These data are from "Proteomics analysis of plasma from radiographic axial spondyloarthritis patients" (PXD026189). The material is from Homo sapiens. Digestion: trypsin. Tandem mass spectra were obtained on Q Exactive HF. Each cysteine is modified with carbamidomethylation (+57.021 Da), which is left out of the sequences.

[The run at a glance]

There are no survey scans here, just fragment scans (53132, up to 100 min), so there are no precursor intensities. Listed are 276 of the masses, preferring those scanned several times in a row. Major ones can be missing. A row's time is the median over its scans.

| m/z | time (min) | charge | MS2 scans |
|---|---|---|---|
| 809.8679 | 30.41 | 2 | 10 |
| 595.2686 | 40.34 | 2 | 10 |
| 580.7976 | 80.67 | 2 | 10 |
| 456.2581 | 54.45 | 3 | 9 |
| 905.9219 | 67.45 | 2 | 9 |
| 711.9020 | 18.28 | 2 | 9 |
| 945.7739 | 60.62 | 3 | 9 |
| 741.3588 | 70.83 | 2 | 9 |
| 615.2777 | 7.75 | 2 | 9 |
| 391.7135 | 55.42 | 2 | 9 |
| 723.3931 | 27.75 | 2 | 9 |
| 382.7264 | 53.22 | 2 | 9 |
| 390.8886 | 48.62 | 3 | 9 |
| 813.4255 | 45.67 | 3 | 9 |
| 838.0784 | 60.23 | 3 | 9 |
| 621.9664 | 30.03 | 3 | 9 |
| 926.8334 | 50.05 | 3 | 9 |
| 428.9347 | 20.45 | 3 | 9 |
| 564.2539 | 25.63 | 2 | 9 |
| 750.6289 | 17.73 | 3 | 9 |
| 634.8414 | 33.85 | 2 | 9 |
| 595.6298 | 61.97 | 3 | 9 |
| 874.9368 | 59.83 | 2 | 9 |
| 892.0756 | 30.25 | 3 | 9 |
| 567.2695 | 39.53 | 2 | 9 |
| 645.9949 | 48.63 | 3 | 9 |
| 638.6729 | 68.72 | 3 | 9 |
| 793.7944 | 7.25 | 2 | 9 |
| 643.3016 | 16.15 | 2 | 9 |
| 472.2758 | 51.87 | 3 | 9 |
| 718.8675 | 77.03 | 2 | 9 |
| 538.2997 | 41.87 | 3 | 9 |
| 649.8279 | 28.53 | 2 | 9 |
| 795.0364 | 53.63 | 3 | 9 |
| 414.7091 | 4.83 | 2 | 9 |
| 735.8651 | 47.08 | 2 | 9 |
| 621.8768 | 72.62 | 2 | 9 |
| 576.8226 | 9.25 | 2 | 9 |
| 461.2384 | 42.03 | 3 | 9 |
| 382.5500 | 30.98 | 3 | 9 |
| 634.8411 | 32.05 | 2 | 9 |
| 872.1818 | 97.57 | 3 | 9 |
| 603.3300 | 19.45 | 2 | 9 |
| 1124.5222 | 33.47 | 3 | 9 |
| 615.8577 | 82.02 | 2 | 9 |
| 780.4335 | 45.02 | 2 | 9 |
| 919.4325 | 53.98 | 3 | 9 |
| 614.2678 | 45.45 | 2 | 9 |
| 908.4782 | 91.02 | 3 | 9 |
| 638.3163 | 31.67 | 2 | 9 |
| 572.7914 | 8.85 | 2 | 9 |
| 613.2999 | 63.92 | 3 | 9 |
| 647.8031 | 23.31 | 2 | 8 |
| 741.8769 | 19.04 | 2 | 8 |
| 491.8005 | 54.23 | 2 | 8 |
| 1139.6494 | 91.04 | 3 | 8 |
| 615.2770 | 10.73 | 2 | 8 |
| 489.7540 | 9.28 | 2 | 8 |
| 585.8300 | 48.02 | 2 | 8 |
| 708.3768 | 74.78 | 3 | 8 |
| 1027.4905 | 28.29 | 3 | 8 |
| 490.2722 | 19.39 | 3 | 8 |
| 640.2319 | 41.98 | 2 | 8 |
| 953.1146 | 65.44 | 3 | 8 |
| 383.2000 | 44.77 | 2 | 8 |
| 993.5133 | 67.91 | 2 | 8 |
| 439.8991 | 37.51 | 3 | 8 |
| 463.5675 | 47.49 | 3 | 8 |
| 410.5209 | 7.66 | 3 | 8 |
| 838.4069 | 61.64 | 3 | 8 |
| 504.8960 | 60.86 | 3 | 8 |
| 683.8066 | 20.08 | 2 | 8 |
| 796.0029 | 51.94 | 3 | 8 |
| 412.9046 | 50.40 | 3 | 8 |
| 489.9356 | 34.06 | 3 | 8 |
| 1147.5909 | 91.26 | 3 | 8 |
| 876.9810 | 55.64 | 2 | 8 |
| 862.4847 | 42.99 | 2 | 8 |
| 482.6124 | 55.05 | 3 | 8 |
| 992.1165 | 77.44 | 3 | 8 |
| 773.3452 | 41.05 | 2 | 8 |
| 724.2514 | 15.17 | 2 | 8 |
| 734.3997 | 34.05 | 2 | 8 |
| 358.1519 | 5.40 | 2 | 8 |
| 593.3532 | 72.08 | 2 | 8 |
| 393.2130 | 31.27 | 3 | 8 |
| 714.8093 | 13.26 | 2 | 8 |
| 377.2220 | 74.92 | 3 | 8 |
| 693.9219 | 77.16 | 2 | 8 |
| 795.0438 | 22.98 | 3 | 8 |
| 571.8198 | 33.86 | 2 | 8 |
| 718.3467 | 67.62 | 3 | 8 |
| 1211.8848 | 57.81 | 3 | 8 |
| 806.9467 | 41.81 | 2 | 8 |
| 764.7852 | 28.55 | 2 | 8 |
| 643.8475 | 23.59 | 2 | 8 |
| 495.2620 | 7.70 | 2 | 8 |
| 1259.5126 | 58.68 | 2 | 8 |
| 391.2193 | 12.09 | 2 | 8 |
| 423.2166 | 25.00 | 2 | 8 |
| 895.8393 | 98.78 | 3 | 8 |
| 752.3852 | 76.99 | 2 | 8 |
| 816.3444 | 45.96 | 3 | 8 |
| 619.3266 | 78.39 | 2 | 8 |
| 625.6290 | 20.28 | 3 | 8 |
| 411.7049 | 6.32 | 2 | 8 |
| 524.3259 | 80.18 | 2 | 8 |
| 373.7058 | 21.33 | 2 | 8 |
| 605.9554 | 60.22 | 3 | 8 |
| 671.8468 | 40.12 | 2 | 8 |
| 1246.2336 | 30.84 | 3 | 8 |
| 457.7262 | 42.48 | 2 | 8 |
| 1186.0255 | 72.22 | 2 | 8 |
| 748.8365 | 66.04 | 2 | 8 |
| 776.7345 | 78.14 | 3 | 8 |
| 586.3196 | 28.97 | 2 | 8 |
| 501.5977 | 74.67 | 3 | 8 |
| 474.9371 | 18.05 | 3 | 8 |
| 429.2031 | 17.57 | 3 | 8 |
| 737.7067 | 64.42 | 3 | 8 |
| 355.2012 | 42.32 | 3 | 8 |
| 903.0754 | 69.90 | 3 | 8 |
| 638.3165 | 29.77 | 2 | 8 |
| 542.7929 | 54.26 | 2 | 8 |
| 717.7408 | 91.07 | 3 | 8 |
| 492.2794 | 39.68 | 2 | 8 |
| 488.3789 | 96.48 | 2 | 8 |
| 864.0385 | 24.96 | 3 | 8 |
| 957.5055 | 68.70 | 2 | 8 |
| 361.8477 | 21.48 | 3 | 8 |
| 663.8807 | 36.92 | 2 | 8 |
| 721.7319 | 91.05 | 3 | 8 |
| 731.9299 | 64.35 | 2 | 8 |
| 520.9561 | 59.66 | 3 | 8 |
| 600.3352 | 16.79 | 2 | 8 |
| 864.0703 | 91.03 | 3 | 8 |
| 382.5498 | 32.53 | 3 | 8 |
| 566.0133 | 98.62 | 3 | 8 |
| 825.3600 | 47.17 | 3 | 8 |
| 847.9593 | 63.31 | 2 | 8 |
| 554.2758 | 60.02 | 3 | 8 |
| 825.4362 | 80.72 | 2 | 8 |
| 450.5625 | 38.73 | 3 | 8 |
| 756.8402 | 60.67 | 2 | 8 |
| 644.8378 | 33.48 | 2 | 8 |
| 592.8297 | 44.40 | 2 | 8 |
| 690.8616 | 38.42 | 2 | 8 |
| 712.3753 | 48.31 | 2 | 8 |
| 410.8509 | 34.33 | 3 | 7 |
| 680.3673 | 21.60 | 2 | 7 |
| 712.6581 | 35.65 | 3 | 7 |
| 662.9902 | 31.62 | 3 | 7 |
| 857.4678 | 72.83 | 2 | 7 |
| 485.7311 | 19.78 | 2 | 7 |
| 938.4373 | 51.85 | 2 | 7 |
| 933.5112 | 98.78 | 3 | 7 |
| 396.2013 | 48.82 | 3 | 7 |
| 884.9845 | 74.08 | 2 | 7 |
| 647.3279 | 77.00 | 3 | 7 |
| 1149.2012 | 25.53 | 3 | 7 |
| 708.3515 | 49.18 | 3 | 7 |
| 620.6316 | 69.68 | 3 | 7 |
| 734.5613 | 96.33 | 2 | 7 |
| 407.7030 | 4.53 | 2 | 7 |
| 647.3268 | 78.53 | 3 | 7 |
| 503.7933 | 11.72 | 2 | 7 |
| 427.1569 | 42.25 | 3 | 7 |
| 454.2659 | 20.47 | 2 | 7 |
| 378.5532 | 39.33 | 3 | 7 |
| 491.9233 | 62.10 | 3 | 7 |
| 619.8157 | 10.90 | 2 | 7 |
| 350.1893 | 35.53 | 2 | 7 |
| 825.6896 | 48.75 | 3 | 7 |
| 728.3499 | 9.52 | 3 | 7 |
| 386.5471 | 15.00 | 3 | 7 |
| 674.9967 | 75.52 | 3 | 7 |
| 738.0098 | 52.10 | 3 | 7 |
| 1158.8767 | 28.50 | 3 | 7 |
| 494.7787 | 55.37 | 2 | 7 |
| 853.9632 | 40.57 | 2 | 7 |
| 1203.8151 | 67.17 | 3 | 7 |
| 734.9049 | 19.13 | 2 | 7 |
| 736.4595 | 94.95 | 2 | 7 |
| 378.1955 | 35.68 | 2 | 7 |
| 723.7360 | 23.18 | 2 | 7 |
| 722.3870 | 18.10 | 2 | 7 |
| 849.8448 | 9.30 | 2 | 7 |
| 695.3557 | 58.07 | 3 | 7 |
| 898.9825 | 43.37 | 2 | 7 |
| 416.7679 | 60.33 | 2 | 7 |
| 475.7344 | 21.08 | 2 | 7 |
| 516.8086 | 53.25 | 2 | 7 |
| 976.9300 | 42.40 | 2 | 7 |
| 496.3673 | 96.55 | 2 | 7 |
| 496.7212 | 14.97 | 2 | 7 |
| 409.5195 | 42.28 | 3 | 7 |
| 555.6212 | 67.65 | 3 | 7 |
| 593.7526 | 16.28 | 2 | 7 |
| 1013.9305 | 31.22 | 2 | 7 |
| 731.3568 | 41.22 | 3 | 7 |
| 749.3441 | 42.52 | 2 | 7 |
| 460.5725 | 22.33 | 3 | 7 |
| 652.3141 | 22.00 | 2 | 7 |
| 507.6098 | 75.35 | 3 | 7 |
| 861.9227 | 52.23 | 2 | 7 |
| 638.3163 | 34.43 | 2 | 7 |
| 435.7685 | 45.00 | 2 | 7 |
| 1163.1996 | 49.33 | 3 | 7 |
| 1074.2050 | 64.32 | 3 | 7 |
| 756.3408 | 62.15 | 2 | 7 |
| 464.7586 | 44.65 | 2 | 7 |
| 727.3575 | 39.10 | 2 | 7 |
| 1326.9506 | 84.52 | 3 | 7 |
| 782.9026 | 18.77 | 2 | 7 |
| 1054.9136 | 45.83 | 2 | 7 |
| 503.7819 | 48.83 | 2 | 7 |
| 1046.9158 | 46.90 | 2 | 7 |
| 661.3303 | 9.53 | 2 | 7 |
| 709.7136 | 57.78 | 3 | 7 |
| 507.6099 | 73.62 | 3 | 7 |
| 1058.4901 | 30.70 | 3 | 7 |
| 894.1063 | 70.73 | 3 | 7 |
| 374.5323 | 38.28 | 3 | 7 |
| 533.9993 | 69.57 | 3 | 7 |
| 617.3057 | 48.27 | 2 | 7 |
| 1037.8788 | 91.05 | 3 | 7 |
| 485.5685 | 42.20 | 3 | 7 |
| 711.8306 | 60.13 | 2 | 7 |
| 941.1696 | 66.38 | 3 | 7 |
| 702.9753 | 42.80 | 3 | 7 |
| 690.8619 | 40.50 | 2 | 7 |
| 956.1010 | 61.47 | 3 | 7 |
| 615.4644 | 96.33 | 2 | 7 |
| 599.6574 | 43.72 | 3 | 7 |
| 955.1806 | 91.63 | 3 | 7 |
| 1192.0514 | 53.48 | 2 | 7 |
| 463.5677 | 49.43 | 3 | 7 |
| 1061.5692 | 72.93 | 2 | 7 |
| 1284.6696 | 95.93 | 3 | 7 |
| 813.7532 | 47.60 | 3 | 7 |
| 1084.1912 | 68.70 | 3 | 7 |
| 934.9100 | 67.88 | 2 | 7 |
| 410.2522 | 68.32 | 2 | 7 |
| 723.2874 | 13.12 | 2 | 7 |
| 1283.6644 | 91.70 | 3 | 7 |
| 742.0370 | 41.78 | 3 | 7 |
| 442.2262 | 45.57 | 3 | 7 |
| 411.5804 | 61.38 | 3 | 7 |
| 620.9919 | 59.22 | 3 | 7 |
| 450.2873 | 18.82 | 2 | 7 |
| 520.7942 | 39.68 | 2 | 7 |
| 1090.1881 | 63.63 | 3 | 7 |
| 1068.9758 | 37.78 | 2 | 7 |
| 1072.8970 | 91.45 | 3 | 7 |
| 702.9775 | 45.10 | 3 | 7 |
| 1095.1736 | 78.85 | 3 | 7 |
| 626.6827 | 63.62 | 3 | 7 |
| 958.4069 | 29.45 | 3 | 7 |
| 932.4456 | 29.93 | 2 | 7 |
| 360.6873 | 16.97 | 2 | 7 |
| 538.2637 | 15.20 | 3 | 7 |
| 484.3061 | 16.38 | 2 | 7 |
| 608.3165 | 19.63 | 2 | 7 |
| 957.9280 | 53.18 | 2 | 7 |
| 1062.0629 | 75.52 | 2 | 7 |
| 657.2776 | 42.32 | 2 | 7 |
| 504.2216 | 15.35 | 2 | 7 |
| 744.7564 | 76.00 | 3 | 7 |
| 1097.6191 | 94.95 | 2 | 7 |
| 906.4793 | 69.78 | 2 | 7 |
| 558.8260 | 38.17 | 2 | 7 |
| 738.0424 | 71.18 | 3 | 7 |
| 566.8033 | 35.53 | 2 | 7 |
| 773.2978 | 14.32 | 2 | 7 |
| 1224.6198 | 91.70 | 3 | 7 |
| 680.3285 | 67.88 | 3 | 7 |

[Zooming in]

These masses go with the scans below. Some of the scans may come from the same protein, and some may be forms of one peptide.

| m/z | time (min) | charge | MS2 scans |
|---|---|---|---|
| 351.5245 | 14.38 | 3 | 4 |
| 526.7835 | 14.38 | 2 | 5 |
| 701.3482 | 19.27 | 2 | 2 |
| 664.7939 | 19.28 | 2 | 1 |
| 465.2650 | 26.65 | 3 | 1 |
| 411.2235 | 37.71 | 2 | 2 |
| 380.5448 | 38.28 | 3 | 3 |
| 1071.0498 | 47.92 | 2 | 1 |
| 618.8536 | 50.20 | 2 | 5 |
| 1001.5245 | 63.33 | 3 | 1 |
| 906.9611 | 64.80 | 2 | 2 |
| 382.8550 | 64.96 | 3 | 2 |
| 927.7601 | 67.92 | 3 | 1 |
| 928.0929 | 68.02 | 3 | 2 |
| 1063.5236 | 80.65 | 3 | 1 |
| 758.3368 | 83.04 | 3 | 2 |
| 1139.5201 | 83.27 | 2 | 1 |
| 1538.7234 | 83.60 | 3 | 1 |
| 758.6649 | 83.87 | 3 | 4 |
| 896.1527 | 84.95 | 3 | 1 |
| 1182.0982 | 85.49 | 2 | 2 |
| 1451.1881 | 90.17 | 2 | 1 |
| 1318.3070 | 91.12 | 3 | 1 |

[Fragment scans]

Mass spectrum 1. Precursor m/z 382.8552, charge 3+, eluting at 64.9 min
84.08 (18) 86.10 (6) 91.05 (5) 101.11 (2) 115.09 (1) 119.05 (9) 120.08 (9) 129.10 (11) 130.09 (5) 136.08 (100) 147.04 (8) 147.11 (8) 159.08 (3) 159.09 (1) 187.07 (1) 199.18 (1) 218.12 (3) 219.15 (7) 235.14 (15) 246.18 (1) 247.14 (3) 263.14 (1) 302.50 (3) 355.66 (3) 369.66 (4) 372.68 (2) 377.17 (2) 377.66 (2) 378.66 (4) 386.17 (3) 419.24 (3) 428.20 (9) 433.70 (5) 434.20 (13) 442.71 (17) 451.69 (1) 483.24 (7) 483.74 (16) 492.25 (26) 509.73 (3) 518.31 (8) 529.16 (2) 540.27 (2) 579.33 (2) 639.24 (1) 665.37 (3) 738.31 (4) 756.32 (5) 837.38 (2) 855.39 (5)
Best hit: YVLPNFEVK with a calcium ion in place of two protons (+37.947 Da); the site is not settled, fairly confident
Source protein: Complement C4-A (C4A, P0C0L4) (or a close relative)
Ions assigned: 84.08 = Imm-K-NH3, 86.10 = Imm-L/I, 101.11 = Imm-K, 120.08 = Imm-F, 129.10 = y1-H2O, 130.09 = y1-NH3, 136.08 = Imm-Y, 147.11 = y1, 235.14 = a2, 246.18 = y2, 263.14 = b2, 377.17 = y6-H2O 2+, 377.66 = y6-NH3 2+, 386.17 = y6 2+, 433.70 = y7-H2O 2+, 434.20 = y7-NH3 2+, 442.71 = y7 2+, 483.24 = y8-H2O 2+, 483.74 = y8-NH3 2+, 492.25 = y8 2+

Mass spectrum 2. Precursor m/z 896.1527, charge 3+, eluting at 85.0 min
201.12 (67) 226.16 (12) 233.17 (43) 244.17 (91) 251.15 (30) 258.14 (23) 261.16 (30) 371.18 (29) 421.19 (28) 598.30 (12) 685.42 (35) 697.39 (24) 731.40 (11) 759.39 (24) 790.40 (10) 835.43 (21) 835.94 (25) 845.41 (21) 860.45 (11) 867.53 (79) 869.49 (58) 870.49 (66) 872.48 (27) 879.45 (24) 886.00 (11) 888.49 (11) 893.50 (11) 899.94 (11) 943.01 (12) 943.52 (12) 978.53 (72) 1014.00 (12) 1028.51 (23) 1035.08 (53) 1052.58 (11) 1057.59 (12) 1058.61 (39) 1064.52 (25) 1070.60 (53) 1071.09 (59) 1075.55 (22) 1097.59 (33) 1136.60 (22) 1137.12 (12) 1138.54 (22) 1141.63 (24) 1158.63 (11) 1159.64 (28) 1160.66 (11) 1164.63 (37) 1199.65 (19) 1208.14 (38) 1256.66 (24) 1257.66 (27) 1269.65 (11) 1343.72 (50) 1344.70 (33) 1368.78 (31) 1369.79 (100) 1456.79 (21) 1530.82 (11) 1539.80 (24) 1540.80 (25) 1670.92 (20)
Best hit: VGLSGMAIADVTLLSGFHALRADLEK picked at isotope +2, confident
Source protein: Complement C4-A (C4A, P0C0L4) (or a close relative)
Ions assigned: 258.14 = y2-H2O, 598.30 = b7-H2O, 731.40 = y6, 943.01 = y17 2+, 978.53 = y18 2+, 1035.08 = y19 2+, 1052.58 = y9, 1070.60 = y20 2+, 1164.63 = y22 2+, 1199.65 = y10, 1208.14 = y23 2+, 1256.66 = y11, 1257.66 = y11 M+1, 1269.65 = b25 2+, 1343.72 = y12, 1456.79 = y13, 1670.92 = y15

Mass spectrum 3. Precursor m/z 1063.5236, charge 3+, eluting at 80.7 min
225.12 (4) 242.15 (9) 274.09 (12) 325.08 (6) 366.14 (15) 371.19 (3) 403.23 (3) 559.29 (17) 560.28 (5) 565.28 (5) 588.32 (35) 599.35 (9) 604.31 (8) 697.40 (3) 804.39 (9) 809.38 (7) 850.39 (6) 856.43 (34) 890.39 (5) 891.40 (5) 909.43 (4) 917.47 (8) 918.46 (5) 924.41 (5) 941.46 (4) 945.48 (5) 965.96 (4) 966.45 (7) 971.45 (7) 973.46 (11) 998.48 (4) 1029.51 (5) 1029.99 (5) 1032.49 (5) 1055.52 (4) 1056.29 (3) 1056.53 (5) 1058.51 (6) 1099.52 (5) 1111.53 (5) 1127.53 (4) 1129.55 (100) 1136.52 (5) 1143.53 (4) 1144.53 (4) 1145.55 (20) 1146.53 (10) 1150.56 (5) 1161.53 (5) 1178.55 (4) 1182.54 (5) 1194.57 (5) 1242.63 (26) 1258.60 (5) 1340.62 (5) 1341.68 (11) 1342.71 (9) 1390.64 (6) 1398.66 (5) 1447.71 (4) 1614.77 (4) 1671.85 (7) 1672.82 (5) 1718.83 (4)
Best hit: KKEVYM[+31.9898]PSSIFQDDFVIPDISEPGTWK, doubtful
Source protein: Complement C4-A (C4A, P0C0L4) (or a close relative), if the peptide is right
Ions assigned: 565.28 = y10 2+, 588.32 = y5, 804.39 = y7, 917.47 = y8, 924.41 = b15 2+, 1032.49 = y9, 1111.53 = y10-H2O, 1127.53 = b19-H2O 2+, 1129.55 = y10, 1136.52 = b19 2+, 1242.63 = y11, 1340.62 = b23-H2O 2+, 1341.68 = y12, 1718.83 = y15

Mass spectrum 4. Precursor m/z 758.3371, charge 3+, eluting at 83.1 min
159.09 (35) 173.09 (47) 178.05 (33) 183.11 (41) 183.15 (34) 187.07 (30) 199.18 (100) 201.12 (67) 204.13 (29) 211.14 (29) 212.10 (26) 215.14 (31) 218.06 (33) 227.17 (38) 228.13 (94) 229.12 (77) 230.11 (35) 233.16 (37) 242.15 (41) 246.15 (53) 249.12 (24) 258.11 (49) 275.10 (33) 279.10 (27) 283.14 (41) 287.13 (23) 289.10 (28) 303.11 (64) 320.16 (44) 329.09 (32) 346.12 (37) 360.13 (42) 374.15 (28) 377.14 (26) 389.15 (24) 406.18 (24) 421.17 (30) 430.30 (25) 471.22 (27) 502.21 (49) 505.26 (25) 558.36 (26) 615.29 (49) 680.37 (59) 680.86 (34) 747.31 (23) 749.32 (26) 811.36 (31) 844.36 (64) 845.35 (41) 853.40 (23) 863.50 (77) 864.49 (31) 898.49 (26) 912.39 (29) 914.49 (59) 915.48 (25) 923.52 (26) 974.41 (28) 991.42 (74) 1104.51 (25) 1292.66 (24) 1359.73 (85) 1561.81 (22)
Best hit: AACAQLNDFLQEYGTQGCQV, confident
Source protein: Complement C4-A (C4A, P0C0L4) (or a close relative)
Ions assigned: 228.13 = y2-H2O, 229.12 = y2-NH3, 246.15 = y2, 287.13 = int GTQ, 303.11 = b3, 346.12 = int QGC, 360.13 = int CAQ, 374.15 = b4, 377.14 = int NDF, 389.15 = y3-NH3, 406.18 = y3, 421.17 = int QEY, 471.22 = int QLND, 502.21 = b5, 615.29 = b6, 749.32 = y7, 844.36 = b8, 912.39 = y8, 974.41 = b9-NH3, 991.42 = b9, 1104.51 = b10

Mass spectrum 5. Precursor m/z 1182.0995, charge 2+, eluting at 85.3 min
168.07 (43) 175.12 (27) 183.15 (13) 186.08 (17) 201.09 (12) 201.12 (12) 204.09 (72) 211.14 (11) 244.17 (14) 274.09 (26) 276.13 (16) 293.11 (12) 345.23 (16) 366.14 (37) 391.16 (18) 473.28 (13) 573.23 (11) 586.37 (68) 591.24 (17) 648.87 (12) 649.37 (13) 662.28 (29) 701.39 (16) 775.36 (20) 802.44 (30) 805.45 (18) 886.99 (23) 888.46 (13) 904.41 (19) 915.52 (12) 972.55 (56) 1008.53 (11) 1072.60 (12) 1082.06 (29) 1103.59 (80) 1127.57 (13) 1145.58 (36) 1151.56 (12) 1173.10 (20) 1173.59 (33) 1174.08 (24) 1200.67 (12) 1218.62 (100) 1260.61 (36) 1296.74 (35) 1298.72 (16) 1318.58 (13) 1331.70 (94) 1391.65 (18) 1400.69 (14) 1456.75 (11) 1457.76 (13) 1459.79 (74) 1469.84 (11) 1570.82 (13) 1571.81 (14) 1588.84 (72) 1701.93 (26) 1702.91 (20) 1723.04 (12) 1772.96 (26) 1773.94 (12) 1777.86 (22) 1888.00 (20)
Best hit: AEFQDALEKLN[+0.9840]MGITDLQGLR, confident
Source protein: Complement C4-A (C4A, P0C0L4) (or a close relative)
Ions assigned: 175.12 = y1, 201.09 = b2, 276.13 = int FQ, 345.23 = y3, 391.16 = int FQD, 473.28 = y4, 573.23 = b5-H2O, 586.37 = y5, 591.24 = b5, 662.28 = b6, 701.39 = y6, 775.36 = b7, 802.44 = y7, 886.99 = y16 2+, 904.41 = b8, 915.52 = y8, 972.55 = y9, 1008.53 = y18 2+, 1082.06 = y19 2+, 1103.59 = y10, 1127.57 = b10-H2O, 1145.58 = b10, 1173.10 = precursor-H2O 2+, 1173.59 = precursor-NH3 2+, 1218.62 = y11, 1260.61 = b11, 1331.70 = y12, 1391.65 = b12, 1459.79 = y13, 1570.82 = y14-H2O, 1571.81 = y14-NH3, 1588.84 = y14, 1701.93 = y15, 1772.96 = y16, 1888.00 = y17

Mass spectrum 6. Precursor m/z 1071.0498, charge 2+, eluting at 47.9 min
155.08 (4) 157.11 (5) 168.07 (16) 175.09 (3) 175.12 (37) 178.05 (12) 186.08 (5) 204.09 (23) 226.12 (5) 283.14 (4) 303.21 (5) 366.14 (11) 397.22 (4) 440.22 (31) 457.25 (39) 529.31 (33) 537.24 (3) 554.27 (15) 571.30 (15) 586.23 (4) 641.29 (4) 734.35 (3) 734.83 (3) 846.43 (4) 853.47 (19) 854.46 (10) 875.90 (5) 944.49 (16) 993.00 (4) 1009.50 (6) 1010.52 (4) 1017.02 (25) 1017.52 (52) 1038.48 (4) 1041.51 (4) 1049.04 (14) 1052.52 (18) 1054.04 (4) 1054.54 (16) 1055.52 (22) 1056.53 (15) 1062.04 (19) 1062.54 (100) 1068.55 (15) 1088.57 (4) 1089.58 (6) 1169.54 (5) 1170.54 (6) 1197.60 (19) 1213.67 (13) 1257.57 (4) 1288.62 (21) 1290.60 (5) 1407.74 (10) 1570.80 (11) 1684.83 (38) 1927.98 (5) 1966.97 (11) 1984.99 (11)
Best hit: RGHLFLQ[+0.9840]TDQPIYNPGQR, fairly confident
Source protein: Complement C4-A (C4A, P0C0L4) (or a close relative)
Ions assigned: 155.08 = int PG, 157.11 = y1-H2O, 175.12 = y1, 226.12 = int QP, 283.14 = int PGQ, 440.22 = y4-NH3, 457.25 = y4, 554.27 = y5-NH3, 571.30 = y5, 734.35 = y6, 853.47 = b7, 944.49 = y8, 993.00 = y17 2+, 1052.52 = b9-NH3, 1055.52 = y9-NH3, 1062.04 = precursor-H2O 2+, 1062.54 = precursor-NH3 2+, 1170.54 = y10-NH3, 1197.60 = b10, 1288.62 = y11, 1407.74 = b12, 1570.80 = b13, 1684.83 = b14, 1927.98 = y16, 1966.97 = b17, 1984.99 = y17

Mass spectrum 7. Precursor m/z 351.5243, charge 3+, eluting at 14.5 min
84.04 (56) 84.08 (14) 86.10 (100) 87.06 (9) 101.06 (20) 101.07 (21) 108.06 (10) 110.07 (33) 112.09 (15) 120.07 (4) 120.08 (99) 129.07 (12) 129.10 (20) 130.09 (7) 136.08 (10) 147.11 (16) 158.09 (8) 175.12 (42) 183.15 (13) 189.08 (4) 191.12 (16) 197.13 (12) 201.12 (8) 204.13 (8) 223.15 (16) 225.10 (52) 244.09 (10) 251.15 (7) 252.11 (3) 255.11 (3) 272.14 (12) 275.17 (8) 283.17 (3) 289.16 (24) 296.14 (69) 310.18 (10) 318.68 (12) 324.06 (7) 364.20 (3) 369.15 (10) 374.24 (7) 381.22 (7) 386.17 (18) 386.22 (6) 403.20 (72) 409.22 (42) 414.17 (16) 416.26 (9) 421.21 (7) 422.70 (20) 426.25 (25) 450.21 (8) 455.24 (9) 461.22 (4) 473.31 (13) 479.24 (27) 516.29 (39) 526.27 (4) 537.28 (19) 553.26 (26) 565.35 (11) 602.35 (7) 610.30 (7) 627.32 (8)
Best hit: SHALQLNNR, confident
Source protein: Complement C4-A (C4A, P0C0L4) (or a close relative)
Ions assigned: 84.04 = Imm-Q-NH3, 86.10 = Imm-L/I, 87.06 = Imm-N, 101.07 = Imm-Q, 110.07 = Imm-H, 112.09 = Imm-R-NH3, 158.09 = y1-NH3, 175.12 = y1, 225.10 = b2, 272.14 = y2-NH3, 289.16 = y2, 296.14 = b3, 381.22 = a4, 403.20 = y3, 409.22 = b4, 516.29 = y4, 537.28 = b5, 627.32 = y5-NH3

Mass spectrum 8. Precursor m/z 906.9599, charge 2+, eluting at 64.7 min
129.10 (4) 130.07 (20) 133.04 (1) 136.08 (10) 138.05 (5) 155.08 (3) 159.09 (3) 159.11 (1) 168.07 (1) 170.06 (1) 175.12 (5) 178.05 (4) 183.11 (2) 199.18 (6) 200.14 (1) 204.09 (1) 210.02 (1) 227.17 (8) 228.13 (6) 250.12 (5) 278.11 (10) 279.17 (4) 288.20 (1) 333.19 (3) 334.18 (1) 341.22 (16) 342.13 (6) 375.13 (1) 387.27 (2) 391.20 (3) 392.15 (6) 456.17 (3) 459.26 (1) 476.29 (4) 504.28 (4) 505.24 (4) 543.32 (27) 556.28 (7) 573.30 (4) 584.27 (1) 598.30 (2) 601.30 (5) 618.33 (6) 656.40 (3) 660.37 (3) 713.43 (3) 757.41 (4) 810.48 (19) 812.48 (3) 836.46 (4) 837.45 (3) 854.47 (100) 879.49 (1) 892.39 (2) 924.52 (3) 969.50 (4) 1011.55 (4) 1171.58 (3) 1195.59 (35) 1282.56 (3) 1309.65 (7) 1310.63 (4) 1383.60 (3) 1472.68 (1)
Best hit: LLNYNPEDPPGSEVLR, confident
Source protein: Serum paraoxonase/lactonase 3 (PON3, Q15166)
Ions assigned: 136.08 = Imm-Y, 155.08 = int PG, 175.12 = y1, 199.18 = a2, 200.14 = int LN-CO, 227.17 = b2, 228.13 = int LN, 250.12 = int NY-CO, 278.11 = int NY, 288.20 = y2, 341.22 = b3, 342.13 = int PED, 387.27 = y3, 391.20 = int LNY, 392.15 = int NYN, 456.17 = int NPED, 476.29 = a4, 504.28 = b4, 505.24 = int LNYN, 598.30 = y11 2+, 601.30 = b5-NH3, 618.33 = b5, 660.37 = y6, 757.41 = y7, 836.46 = y8-H2O, 837.45 = y8-NH3, 854.47 = y8, 969.50 = y9, 1195.59 = y11, 1309.65 = y12

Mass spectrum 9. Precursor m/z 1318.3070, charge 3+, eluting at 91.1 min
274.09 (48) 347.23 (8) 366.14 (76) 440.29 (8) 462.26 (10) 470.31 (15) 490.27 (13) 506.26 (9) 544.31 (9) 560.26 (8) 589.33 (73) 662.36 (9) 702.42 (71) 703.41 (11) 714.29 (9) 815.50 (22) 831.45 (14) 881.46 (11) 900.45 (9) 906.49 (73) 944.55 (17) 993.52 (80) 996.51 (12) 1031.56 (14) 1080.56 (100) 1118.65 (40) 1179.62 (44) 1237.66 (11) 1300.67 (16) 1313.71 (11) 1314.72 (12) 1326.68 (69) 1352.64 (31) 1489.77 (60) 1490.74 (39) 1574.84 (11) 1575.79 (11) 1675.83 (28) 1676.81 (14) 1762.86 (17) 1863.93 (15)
Best hit: LYVAAAIIESPGGEM[+15.9949]EEAELTSWYFVSSPFSLDLSK, fairly confident
Source protein: Complement C4-A (C4A, P0C0L4) (or a close relative)
Ions assigned: 347.23 = y3, 462.26 = y4, 589.33 = b6, 662.36 = y6, 702.42 = b7, 815.50 = b8, 906.49 = y8, 944.55 = b9, 993.52 = y9, 1031.56 = b10, 1080.56 = y10, 1179.62 = y11, 1326.68 = y12, 1489.77 = y13, 1675.83 = y14, 1762.86 = y15, 1863.93 = y16

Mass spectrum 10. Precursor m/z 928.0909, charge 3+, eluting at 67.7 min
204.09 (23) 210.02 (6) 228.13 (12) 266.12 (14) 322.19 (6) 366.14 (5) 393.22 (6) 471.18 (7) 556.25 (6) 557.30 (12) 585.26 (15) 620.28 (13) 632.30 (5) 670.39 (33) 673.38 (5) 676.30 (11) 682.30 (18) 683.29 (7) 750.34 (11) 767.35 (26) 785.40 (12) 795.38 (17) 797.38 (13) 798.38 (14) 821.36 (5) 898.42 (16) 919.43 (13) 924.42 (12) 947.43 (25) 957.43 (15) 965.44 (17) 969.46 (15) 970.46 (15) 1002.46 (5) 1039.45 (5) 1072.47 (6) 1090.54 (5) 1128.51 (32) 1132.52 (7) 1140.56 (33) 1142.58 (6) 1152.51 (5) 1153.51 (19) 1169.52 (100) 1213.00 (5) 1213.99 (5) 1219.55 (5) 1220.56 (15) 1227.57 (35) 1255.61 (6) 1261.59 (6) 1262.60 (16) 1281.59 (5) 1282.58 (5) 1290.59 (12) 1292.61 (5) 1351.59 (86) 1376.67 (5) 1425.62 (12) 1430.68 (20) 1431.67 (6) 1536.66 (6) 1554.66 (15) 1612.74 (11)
Best hit: GRTLEIPGNSDPN[+0.9840]M[+15.9949]IPDGDFNSYVR picked at isotope +1, fairly confident
Source protein: Complement C4-A (C4A, P0C0L4) (or a close relative)
Ions assigned: 471.18 = int PGNSD, 557.30 = b5, 585.26 = y10 2+, 670.39 = b6, 750.34 = b14 2+, 785.40 = y6, 798.38 = b15-NH3 2+, 821.36 = y14 2+, 957.43 = y8, 1072.47 = y9, 1140.56 = b11, 1152.51 = y10-NH3, 1153.51 = y10-NH3 M+1, 1169.52 = y10, 1612.74 = b15

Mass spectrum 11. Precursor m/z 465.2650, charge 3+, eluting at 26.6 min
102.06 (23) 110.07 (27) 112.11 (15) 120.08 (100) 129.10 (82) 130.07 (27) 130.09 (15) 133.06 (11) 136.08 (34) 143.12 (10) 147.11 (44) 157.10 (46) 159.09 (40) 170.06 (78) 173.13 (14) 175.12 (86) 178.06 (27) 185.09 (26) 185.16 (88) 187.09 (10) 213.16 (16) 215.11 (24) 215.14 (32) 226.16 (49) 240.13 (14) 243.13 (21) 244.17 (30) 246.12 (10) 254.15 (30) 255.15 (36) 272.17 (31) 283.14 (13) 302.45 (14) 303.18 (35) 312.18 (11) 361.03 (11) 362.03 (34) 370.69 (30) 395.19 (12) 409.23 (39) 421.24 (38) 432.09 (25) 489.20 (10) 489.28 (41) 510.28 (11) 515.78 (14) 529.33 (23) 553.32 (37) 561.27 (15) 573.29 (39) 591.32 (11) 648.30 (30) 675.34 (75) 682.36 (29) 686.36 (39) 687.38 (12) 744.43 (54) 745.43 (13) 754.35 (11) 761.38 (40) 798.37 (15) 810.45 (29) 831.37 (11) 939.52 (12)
Best hit: VLQ[+0.9840]IEKEGAIHR, fairly confident
Source protein: Complement C4-A (C4A, P0C0L4) (or a close relative)
Ions assigned: 102.06 = Imm-E, 110.07 = Imm-H, 175.12 = y1, 185.16 = a2, 213.16 = b2, 312.18 = y2, 421.24 = b7 2+, 553.32 = y5, 591.32 = y10 2+, 682.36 = y6, 810.45 = y7, 939.52 = y8

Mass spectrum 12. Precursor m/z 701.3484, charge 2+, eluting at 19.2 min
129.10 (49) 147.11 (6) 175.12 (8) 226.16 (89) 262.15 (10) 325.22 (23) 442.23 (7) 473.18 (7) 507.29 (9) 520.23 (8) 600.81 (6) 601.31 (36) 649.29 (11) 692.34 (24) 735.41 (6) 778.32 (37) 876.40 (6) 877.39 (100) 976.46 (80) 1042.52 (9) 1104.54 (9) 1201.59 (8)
Best hit: EAPKVVEEQ[+0.9840]ESR, fairly confident
Source protein: Complement C4-A (C4A, P0C0L4) (or a close relative)
Ions assigned: 175.12 = y1, 226.16 = int PK, 262.15 = y2, 325.22 = int PKV, 507.29 = b5-H2O, 520.23 = y4, 601.31 = y10 2+, 649.29 = y5, 692.34 = precursor-H2O 2+, 735.41 = b7-H2O, 778.32 = y6, 877.39 = y7, 976.46 = y8, 1104.54 = y9, 1201.59 = y10

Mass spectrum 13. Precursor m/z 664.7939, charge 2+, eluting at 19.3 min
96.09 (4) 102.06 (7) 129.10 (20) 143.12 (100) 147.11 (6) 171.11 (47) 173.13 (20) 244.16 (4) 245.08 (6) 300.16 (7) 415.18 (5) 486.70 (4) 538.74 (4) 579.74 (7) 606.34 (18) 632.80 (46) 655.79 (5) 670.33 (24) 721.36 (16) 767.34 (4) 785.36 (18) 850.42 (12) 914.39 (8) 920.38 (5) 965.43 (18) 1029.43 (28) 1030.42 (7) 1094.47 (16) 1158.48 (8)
Best hit: GLQ[+0.9840]DEDGYRM[+15.9949]K, confident
Source protein: Complement C4-A (C4A, P0C0L4) (or a close relative)
Ions assigned: 102.06 = Imm-E, 129.10 = y1-H2O, 143.12 = a2, 147.11 = y1, 171.11 = b2, 245.08 = int Q[+0.9840]D, 300.16 = b3, 415.18 = b4, 579.74 = y9 2+, 606.34 = y5-CH4SO, 632.80 = precursor-CH4SO 2+, 655.79 = precursor-H2O 2+, 670.33 = y5, 721.36 = y6-CH4SO, 767.34 = y6-H2O, 785.36 = y6, 914.39 = y7, 965.43 = y8-CH4SO, 1029.43 = y8, 1094.47 = y9-CH4SO, 1158.48 = y9

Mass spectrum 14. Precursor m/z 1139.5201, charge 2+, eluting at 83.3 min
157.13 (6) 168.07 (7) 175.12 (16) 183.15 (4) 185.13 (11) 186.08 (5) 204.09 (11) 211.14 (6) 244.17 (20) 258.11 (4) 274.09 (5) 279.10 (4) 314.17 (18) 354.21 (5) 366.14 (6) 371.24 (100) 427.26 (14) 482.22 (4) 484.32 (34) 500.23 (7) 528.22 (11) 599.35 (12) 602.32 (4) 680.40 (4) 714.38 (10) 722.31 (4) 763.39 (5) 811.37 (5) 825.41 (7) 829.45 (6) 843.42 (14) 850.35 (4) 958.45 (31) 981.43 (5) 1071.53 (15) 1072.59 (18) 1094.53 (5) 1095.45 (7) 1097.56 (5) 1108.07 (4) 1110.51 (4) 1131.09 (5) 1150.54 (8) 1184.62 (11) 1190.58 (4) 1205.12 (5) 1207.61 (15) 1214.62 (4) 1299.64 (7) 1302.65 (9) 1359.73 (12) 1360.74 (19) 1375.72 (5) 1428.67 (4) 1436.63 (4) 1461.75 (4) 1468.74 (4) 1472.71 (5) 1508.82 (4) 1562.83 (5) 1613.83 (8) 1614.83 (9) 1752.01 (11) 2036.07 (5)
Best hit: ALEILQEEDLIDEDDIPVR with an iron(III) ion in place of three protons (+52.911 Da); the site is not settled, fairly confident
Source protein: Complement C4-A (C4A, P0C0L4) (or a close relative)
Ions assigned: 157.13 = a2, 175.12 = y1, 183.15 = int IP-CO, 185.13 = b2, 211.14 = int IP, 314.17 = b3, 354.21 = y3-NH3, 371.24 = y3, 427.26 = b4, 484.32 = y4, 599.35 = y5, 714.38 = y6, 825.41 = y7-H2O, 843.42 = y7, 850.35 = b7, 958.45 = y8, 1071.53 = y9, 1184.62 = y10, 1299.64 = y11

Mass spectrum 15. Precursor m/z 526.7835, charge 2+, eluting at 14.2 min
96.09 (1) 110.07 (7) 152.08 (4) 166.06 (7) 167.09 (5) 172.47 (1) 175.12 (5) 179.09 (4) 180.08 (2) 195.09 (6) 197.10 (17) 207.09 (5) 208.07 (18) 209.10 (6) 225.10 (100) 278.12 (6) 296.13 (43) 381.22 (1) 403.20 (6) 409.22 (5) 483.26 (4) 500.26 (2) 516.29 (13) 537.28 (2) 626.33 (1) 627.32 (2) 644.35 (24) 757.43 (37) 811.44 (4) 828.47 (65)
The same neutral mass as scan 7, at another charge and at about the same time. The peaks in common include that scan's b2, b3, b4, b5, y1, y3 and y4.
Best hit: SHALQLNNR, confident
Source protein: Complement C4-A (C4A, P0C0L4) (or a close relative)
Ions assigned: 110.07 = Imm-H, 175.12 = y1, 197.10 = a2, 207.09 = b2-H2O, 209.10 = int HA, 225.10 = b2, 278.12 = b3-H2O, 296.13 = b3, 381.22 = a4, 403.20 = y3, 409.22 = b4, 483.26 = y8 2+, 516.29 = y4, 537.28 = b5, 627.32 = y5-NH3, 644.35 = y5, 757.43 = y6, 811.44 = y7-NH3, 828.47 = y7

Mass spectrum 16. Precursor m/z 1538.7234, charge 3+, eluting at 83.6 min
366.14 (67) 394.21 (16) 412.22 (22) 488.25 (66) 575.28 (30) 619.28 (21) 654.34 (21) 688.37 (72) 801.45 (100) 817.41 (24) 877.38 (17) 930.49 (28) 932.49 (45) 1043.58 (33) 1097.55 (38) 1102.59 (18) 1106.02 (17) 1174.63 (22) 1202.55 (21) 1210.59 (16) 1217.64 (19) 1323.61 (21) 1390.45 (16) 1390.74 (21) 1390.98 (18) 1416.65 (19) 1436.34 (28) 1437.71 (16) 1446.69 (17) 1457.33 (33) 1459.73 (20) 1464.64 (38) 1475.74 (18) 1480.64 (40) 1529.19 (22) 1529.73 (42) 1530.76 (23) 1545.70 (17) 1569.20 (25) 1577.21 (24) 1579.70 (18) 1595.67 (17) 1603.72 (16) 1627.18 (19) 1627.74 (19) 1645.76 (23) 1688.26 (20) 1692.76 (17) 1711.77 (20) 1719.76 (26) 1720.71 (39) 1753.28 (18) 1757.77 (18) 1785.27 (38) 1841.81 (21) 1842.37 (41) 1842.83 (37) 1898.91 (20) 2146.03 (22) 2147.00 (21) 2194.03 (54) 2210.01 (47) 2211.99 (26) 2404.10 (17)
Best hit: LEPGKEYLIMGLDGATYDLEGHPQYLLDSNSW[+15.9949]IEEMPSER picked at isotope +2, leaning; LEPGKEYLIMGLDGATYDLEGHP[+15.9949]QYLLDSNSWIEEMPSER picked at isotope +2, doubtful
The site of the modification is ambiguous.
Source protein: Complement C4-A (C4A, P0C0L4) (or a close relative)
Ions assigned (best match): 412.22 = int EPGK, 488.25 = y4, 575.28 = int PGKEY, 619.28 = y5, 654.34 = b6, 688.37 = int PGKEYL, 817.41 = b7, 877.38 = y7, 930.49 = b8, 1043.58 = b9, 1174.63 = b10, 1202.55 = y20 2+, 1323.61 = y22 2+, 1459.73 = b13, 1480.64 = y12, 1577.21 = y27 2+, 1595.67 = y13, 1719.76 = y30 2+, 1785.27 = y31 2+, 1841.81 = y32 2+, 2146.03 = b38-H2O 2+, 2210.01 = y18, 2404.10 = y20

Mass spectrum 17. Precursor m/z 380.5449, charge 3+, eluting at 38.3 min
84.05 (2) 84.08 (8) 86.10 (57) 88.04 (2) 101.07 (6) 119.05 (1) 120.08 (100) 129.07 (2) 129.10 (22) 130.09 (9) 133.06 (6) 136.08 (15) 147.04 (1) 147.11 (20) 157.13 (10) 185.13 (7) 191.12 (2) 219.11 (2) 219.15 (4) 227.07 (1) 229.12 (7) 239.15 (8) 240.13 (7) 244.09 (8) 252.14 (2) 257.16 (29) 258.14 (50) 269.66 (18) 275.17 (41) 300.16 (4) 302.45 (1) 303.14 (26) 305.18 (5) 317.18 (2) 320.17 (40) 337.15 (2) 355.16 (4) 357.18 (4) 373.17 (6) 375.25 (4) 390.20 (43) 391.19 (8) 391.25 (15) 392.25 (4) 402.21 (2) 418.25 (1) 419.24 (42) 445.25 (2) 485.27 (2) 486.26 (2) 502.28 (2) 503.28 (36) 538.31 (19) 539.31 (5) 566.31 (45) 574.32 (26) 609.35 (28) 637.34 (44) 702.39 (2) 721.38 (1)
Best hit: YRVFALDQK, confident
Source protein: Complement C4-A (C4A, P0C0L4) (or a close relative)
Ions assigned: 84.05 = Imm-Q-NH3, 84.08 = Imm-K-NH3, 86.10 = Imm-L/I, 88.04 = Imm-D, 101.07 = Imm-Q, 120.08 = Imm-F, 129.10 = y1-H2O, 130.09 = y1-NH3, 136.08 = Imm-Y, 147.11 = y1, 157.13 = int AL-CO, 185.13 = int AL, 191.12 = int FA-CO, 219.11 = int FA, 229.12 = int LD, 244.09 = int DQ, 252.14 = y4 2+, 257.16 = y2-H2O, 258.14 = y2-NH3, 275.17 = y2, 300.16 = int ALD, 303.14 = b2-NH3, 320.17 = b2, 357.18 = int LDQ, 373.17 = y3-NH3, 390.20 = y3, 402.21 = b3-NH3, 419.24 = b3, 485.27 = y4-H2O, 486.26 = y4-NH3, 503.28 = y4, 538.31 = a4, 566.31 = b4, 574.32 = y5, 609.35 = a5, 637.34 = b5

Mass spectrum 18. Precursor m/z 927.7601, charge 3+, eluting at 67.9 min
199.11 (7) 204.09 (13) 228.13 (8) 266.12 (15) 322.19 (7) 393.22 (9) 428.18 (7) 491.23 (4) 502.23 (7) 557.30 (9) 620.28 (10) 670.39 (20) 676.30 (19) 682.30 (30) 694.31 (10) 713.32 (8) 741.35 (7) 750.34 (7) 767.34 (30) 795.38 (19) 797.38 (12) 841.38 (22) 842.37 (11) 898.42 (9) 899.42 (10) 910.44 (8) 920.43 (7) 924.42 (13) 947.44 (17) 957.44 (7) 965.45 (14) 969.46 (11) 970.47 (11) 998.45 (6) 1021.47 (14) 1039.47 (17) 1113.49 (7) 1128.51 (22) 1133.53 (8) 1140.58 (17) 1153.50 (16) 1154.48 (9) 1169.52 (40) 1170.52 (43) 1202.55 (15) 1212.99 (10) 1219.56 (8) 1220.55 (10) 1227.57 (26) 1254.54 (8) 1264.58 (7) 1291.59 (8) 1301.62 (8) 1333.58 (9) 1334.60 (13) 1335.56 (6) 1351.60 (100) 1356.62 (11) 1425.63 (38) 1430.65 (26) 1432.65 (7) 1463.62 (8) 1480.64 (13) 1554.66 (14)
Best hit: GRTLEIPGNSDPN[+0.9840]M[+15.9949]IPDGDFNSYVR, doubtful
Source protein: Complement C4-A (C4A, P0C0L4) (or a close relative), if the peptide is right
Ions assigned: 557.30 = b5, 670.39 = b6, 750.34 = b14 2+, 957.44 = y8, 1140.58 = b11, 1169.52 = y10, 1170.52 = y10 M+1, 1254.54 = b23 2+, 1264.58 = y11-H2O

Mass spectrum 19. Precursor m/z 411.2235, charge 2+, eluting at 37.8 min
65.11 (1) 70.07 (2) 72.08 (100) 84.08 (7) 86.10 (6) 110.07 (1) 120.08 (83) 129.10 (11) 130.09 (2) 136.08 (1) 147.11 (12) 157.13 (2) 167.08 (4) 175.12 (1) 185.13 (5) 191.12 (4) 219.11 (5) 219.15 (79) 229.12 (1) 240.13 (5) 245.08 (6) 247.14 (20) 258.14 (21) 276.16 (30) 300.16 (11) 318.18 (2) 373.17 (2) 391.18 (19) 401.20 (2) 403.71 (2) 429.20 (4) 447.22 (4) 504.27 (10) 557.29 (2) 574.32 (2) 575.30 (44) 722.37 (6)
Best hit: VFALDQ[+0.9840]K, confident
Source protein: Complement C4-A (C4A, P0C0L4) (or a close relative)
Ions assigned: 72.08 = Imm-V, 84.08 = Imm-K-NH3, 86.10 = Imm-L/I, 120.08 = Imm-F, 129.10 = y1-H2O, 130.09 = y1-NH3, 147.11 = y1, 157.13 = int AL-CO, 185.13 = int AL, 191.12 = int FA-CO, 219.11 = int FA, 219.15 = a2, 229.12 = int LD, 245.08 = int DQ[+0.9840], 247.14 = b2, 258.14 = y2-H2O, 276.16 = y2, 300.16 = int ALD, 318.18 = b3, 373.17 = y3-H2O, 391.18 = y3, 429.20 = int ALDQ[+0.9840], 447.22 = int FALD, 504.27 = y4, 557.29 = y5-H2O, 575.30 = y5, 722.37 = y6

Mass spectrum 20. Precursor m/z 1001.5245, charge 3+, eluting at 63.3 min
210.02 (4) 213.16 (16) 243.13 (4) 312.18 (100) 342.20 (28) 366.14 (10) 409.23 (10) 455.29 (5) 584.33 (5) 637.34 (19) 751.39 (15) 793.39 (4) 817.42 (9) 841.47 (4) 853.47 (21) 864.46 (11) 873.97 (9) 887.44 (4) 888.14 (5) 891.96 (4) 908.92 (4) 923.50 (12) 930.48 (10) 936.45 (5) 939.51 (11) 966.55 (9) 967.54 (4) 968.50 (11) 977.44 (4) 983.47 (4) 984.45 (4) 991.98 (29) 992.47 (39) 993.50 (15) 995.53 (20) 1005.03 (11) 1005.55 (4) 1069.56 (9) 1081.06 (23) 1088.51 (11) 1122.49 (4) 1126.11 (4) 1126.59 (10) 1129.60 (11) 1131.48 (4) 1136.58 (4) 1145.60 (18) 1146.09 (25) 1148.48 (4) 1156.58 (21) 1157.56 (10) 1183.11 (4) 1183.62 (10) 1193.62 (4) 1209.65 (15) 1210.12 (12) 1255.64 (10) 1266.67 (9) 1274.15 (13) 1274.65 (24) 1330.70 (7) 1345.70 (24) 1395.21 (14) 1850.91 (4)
Best hit: VLQ[+0.9840]IEKEGAIHREELVYELNPLDHR picked at isotope +1, fairly confident
Source protein: Complement C4-A (C4A, P0C0L4) (or a close relative)
Ions assigned: 213.16 = b2, 243.13 = int LQ[+0.9840], 312.18 = y2, 342.20 = b3, 455.29 = b4, 584.33 = b5, 637.34 = y5, 751.39 = y6, 817.42 = b14 2+, 841.47 = b7, 864.46 = y7, 873.97 = b15 2+, 891.96 = y14 2+, 923.50 = b16 2+, 930.48 = y23 3+, 993.50 = y8, 995.53 = precursor-NH3 3+, 1005.03 = b17 2+, 1069.56 = b18 2+, 1081.06 = y18 2+, 1126.11 = b19 2+, 1136.58 = y19-H2O 2+, 1145.60 = y19 2+, 1156.58 = y9, 1183.11 = b20 2+, 1183.62 = b20 2+ M+1, 1209.65 = y20 2+, 1255.64 = y10, 1274.15 = y21 2+, 1274.65 = y21 2+ M+1, 1330.70 = y22 2+, 1345.70 = b23 2+, 1395.21 = y23 2+

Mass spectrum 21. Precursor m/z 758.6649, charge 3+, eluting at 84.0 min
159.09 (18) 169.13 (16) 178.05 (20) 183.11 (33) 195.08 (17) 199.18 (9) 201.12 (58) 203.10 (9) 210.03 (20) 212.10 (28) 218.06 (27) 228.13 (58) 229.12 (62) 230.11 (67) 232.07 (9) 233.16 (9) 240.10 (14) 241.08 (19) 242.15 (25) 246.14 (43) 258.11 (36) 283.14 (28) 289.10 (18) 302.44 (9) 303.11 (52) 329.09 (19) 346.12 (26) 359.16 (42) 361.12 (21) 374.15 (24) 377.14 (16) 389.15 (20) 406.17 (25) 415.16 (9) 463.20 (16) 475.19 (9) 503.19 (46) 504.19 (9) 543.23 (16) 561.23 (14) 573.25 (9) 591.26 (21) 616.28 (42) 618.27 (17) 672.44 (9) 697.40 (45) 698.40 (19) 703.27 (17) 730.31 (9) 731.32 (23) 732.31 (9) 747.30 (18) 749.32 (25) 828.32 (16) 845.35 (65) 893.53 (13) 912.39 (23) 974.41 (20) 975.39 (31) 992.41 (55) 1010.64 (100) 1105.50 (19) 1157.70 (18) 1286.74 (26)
Compared with scan 4, this peptide measures about 0.98 Da heavier. Recurring here: scan 4's b3, b4, y2, y3, y7 and y8. Shifted by that mass: that scan's b5 to 503.19, b6 to 616.28, b8 to 845.35, b9 to 992.41, b10 to 1105.50.
Best hit: AACAQ[+0.9840]LNDFLQEYGTQGCQV, confident
Source protein: Complement C4-A (C4A, P0C0L4) (or a close relative)
Ions assigned: 228.13 = y2-H2O, 229.12 = y2-NH3, 246.14 = y2, 303.11 = b3, 346.12 = int QGC, 361.12 = int CAQ[+0.9840], 374.15 = b4, 377.14 = int NDF, 389.15 = y3-NH3, 406.17 = y3, 463.20 = y4, 475.19 = a5, 503.19 = b5, 591.26 = y5, 616.28 = b6, 731.32 = y7-H2O, 732.31 = y7-NH3, 749.32 = y7, 828.32 = b8-NH3, 845.35 = b8, 912.39 = y8, 974.41 = b9-H2O, 975.39 = b9-NH3, 992.41 = b9, 1105.50 = b10

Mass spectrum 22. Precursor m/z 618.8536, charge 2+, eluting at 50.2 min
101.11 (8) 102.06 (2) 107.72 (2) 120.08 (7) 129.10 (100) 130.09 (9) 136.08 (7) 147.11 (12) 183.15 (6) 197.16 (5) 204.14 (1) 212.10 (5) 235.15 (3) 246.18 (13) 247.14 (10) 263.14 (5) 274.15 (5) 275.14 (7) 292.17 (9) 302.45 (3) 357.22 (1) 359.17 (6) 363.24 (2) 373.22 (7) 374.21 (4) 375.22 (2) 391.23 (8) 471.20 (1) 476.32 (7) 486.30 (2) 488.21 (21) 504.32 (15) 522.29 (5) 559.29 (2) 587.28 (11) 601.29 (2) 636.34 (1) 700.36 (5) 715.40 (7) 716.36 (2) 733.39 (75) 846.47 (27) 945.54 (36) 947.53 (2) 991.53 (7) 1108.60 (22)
Best hit: KYVLPNFEVK, confident
Source protein: Complement C4-A (C4A, P0C0L4) (or a close relative)
Ions assigned: 101.11 = a1, 102.06 = Imm-E, 120.08 = Imm-F, 129.10 = y1-H2O, 130.09 = y1-NH3, 136.08 = Imm-Y, 147.11 = y1, 212.10 = int PN, 235.15 = int YV-CO, 246.18 = y2, 263.14 = int YV, 274.15 = b2-H2O, 275.14 = b2-NH3, 292.17 = b2, 357.22 = y3-H2O, 359.17 = int PNF, 363.24 = a3, 373.22 = b3-H2O, 374.21 = b3-NH3, 375.22 = y3, 391.23 = b3, 476.32 = a4, 486.30 = b4-H2O, 488.21 = int PNFE, 504.32 = b4, 522.29 = y4, 587.28 = int PNFEV, 716.36 = y6-NH3, 733.39 = y6, 846.47 = y7, 945.54 = y8, 991.53 = b8, 1108.60 = y9

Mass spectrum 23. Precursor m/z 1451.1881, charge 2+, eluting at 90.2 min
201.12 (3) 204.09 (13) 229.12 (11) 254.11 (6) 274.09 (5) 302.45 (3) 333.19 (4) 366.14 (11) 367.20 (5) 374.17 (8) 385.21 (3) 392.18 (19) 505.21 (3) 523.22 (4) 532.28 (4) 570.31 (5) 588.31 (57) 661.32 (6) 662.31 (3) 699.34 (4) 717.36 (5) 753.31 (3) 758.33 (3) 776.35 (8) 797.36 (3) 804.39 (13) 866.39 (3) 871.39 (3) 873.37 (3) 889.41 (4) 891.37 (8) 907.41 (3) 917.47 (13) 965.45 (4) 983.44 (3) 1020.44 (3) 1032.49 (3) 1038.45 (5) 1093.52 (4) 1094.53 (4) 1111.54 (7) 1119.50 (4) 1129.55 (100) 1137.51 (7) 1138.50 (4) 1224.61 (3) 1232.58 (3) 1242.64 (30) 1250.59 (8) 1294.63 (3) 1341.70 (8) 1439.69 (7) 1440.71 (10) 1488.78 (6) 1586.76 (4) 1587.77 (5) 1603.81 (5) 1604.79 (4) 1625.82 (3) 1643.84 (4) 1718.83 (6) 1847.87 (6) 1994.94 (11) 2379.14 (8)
Best hit: EVYMPSSIFQ[+0.9840]DDFVIPDISEPGTWK, confident
Source protein: Complement C4-A (C4A, P0C0L4) (or a close relative)
Ions assigned: 201.12 = a2, 229.12 = b2, 333.19 = y2, 374.17 = b3-H2O, 385.21 = int PSSI, 392.18 = b3, 505.21 = b4-H2O, 523.22 = b4, 532.28 = int PSSIF, 570.31 = y5-H2O, 588.31 = y5, 661.32 = int PSSIFQ[+0.9840], 699.34 = y6-H2O, 717.36 = y6, 804.39 = y7, 889.41 = b8-H2O, 907.41 = b8, 917.47 = y8, 1032.49 = y9, 1111.54 = y10-H2O, 1129.55 = y10, 1224.61 = y11-H2O, 1242.64 = y11, 1341.70 = y12, 1488.78 = y13, 1586.76 = y14-NH3, 1587.77 = y14-NH3 M+1, 1603.81 = y14, 1718.83 = y15, 1847.87 = y16, 1994.94 = y17, 2379.14 = y21

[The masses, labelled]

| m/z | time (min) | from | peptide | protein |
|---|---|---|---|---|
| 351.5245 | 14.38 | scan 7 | SHALQLNNR | C4A (or a close relative) |
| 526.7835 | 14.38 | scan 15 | SHALQLNNR | C4A (or a close relative) |
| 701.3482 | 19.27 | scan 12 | EAPKVVEEQ[+0.9840]ESR | C4A (or a close relative) |
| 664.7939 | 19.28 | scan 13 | GLQ[+0.9840]DEDGYRM[+15.9949]K | C4A (or a close relative) |
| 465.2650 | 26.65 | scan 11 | VLQ[+0.9840]IEKEGAIHR | C4A (or a close relative) |
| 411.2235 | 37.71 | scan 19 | VFALDQ[+0.9840]K | C4A (or a close relative) |
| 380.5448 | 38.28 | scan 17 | YRVFALDQK | C4A (or a close relative) |
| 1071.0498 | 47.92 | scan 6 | RGHLFLQ[+0.9840]TDQPIYNPGQR | C4A (or a close relative) |
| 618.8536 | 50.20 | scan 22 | KYVLPNFEVK | C4A (or a close relative) |
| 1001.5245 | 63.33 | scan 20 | VLQ[+0.9840]IEKEGAIHREELVYELNPLDHR picked at isotope +1 | C4A (or a close relative) |
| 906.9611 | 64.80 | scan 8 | LLNYNPEDPPGSEVLR | PON3 |
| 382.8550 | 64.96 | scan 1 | YVLPNFEVK + a calcium ion in place of two protons (+37.947 Da) (site open) | C4A (or a close relative) |
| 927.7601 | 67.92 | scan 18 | GRTLEIPGNSDPN[+0.9840]M[+15.9949]IPDGDFNSYVR (only a guess) | C4A (or a close relative), if the peptide is right |
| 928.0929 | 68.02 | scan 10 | GRTLEIPGNSDPN[+0.9840]M[+15.9949]IPDGDFNSYVR picked at isotope +1 | C4A (or a close relative) |
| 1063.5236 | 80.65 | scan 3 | KKEVYM[+31.9898]PSSIFQDDFVIPDISEPGTWK (only a guess) | C4A (or a close relative), if the peptide is right |
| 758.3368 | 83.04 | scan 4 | AACAQLNDFLQEYGTQGCQV | C4A (or a close relative) |
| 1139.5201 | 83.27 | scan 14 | ALEILQEEDLIDEDDIPVR with an iron(III) ion in place of three protons (+52.911 Da); the site is not settled | C4A (or a close relative) |
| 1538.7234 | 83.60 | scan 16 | LEPGKEYLIMGLDGATYDLEGHPQYLLDSNSW[+15.9949]IEEMPSER picked at isotope +2 (site uncertain) | C4A (or a close relative) |
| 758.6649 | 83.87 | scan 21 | AACAQ[+0.9840]LNDFLQEYGTQGCQV | C4A (or a close relative) |
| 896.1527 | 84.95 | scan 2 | VGLSGMAIADVTLLSGFHALRADLEK picked at isotope +2 | C4A (or a close relative) |
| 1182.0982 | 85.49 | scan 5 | AEFQDALEKLN[+0.9840]MGITDLQGLR | C4A (or a close relative) |
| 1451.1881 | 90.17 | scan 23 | EVYMPSSIFQ[+0.9840]DDFVIPDISEPGTWK | C4A (or a close relative) |
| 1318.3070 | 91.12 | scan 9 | LYVAAAIIESPGGEM[+15.9949]EEAELTSWYFVSSPFSLDLSK | C4A (or a close relative) |

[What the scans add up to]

- Scans 1, 2, 4, 5, 6, 7, 9, 10, 11, 12, 13, 14, 15, 16, 17, 19, 20, 21, 22 and 23: 18 peptides of Complement C4-A (C4A, P0C0L4). These scans cover residues 138-155, 158-166, 190-214, 235-244, 317-373, 757-775, 930-979, 1341-1349, 1454-1465, 1478-1503, 1605-1615, 1677-1716 and 1725-1744 of its 1744 residues. Each could also come from a close relative. Scans 3 and 18 may belong here too.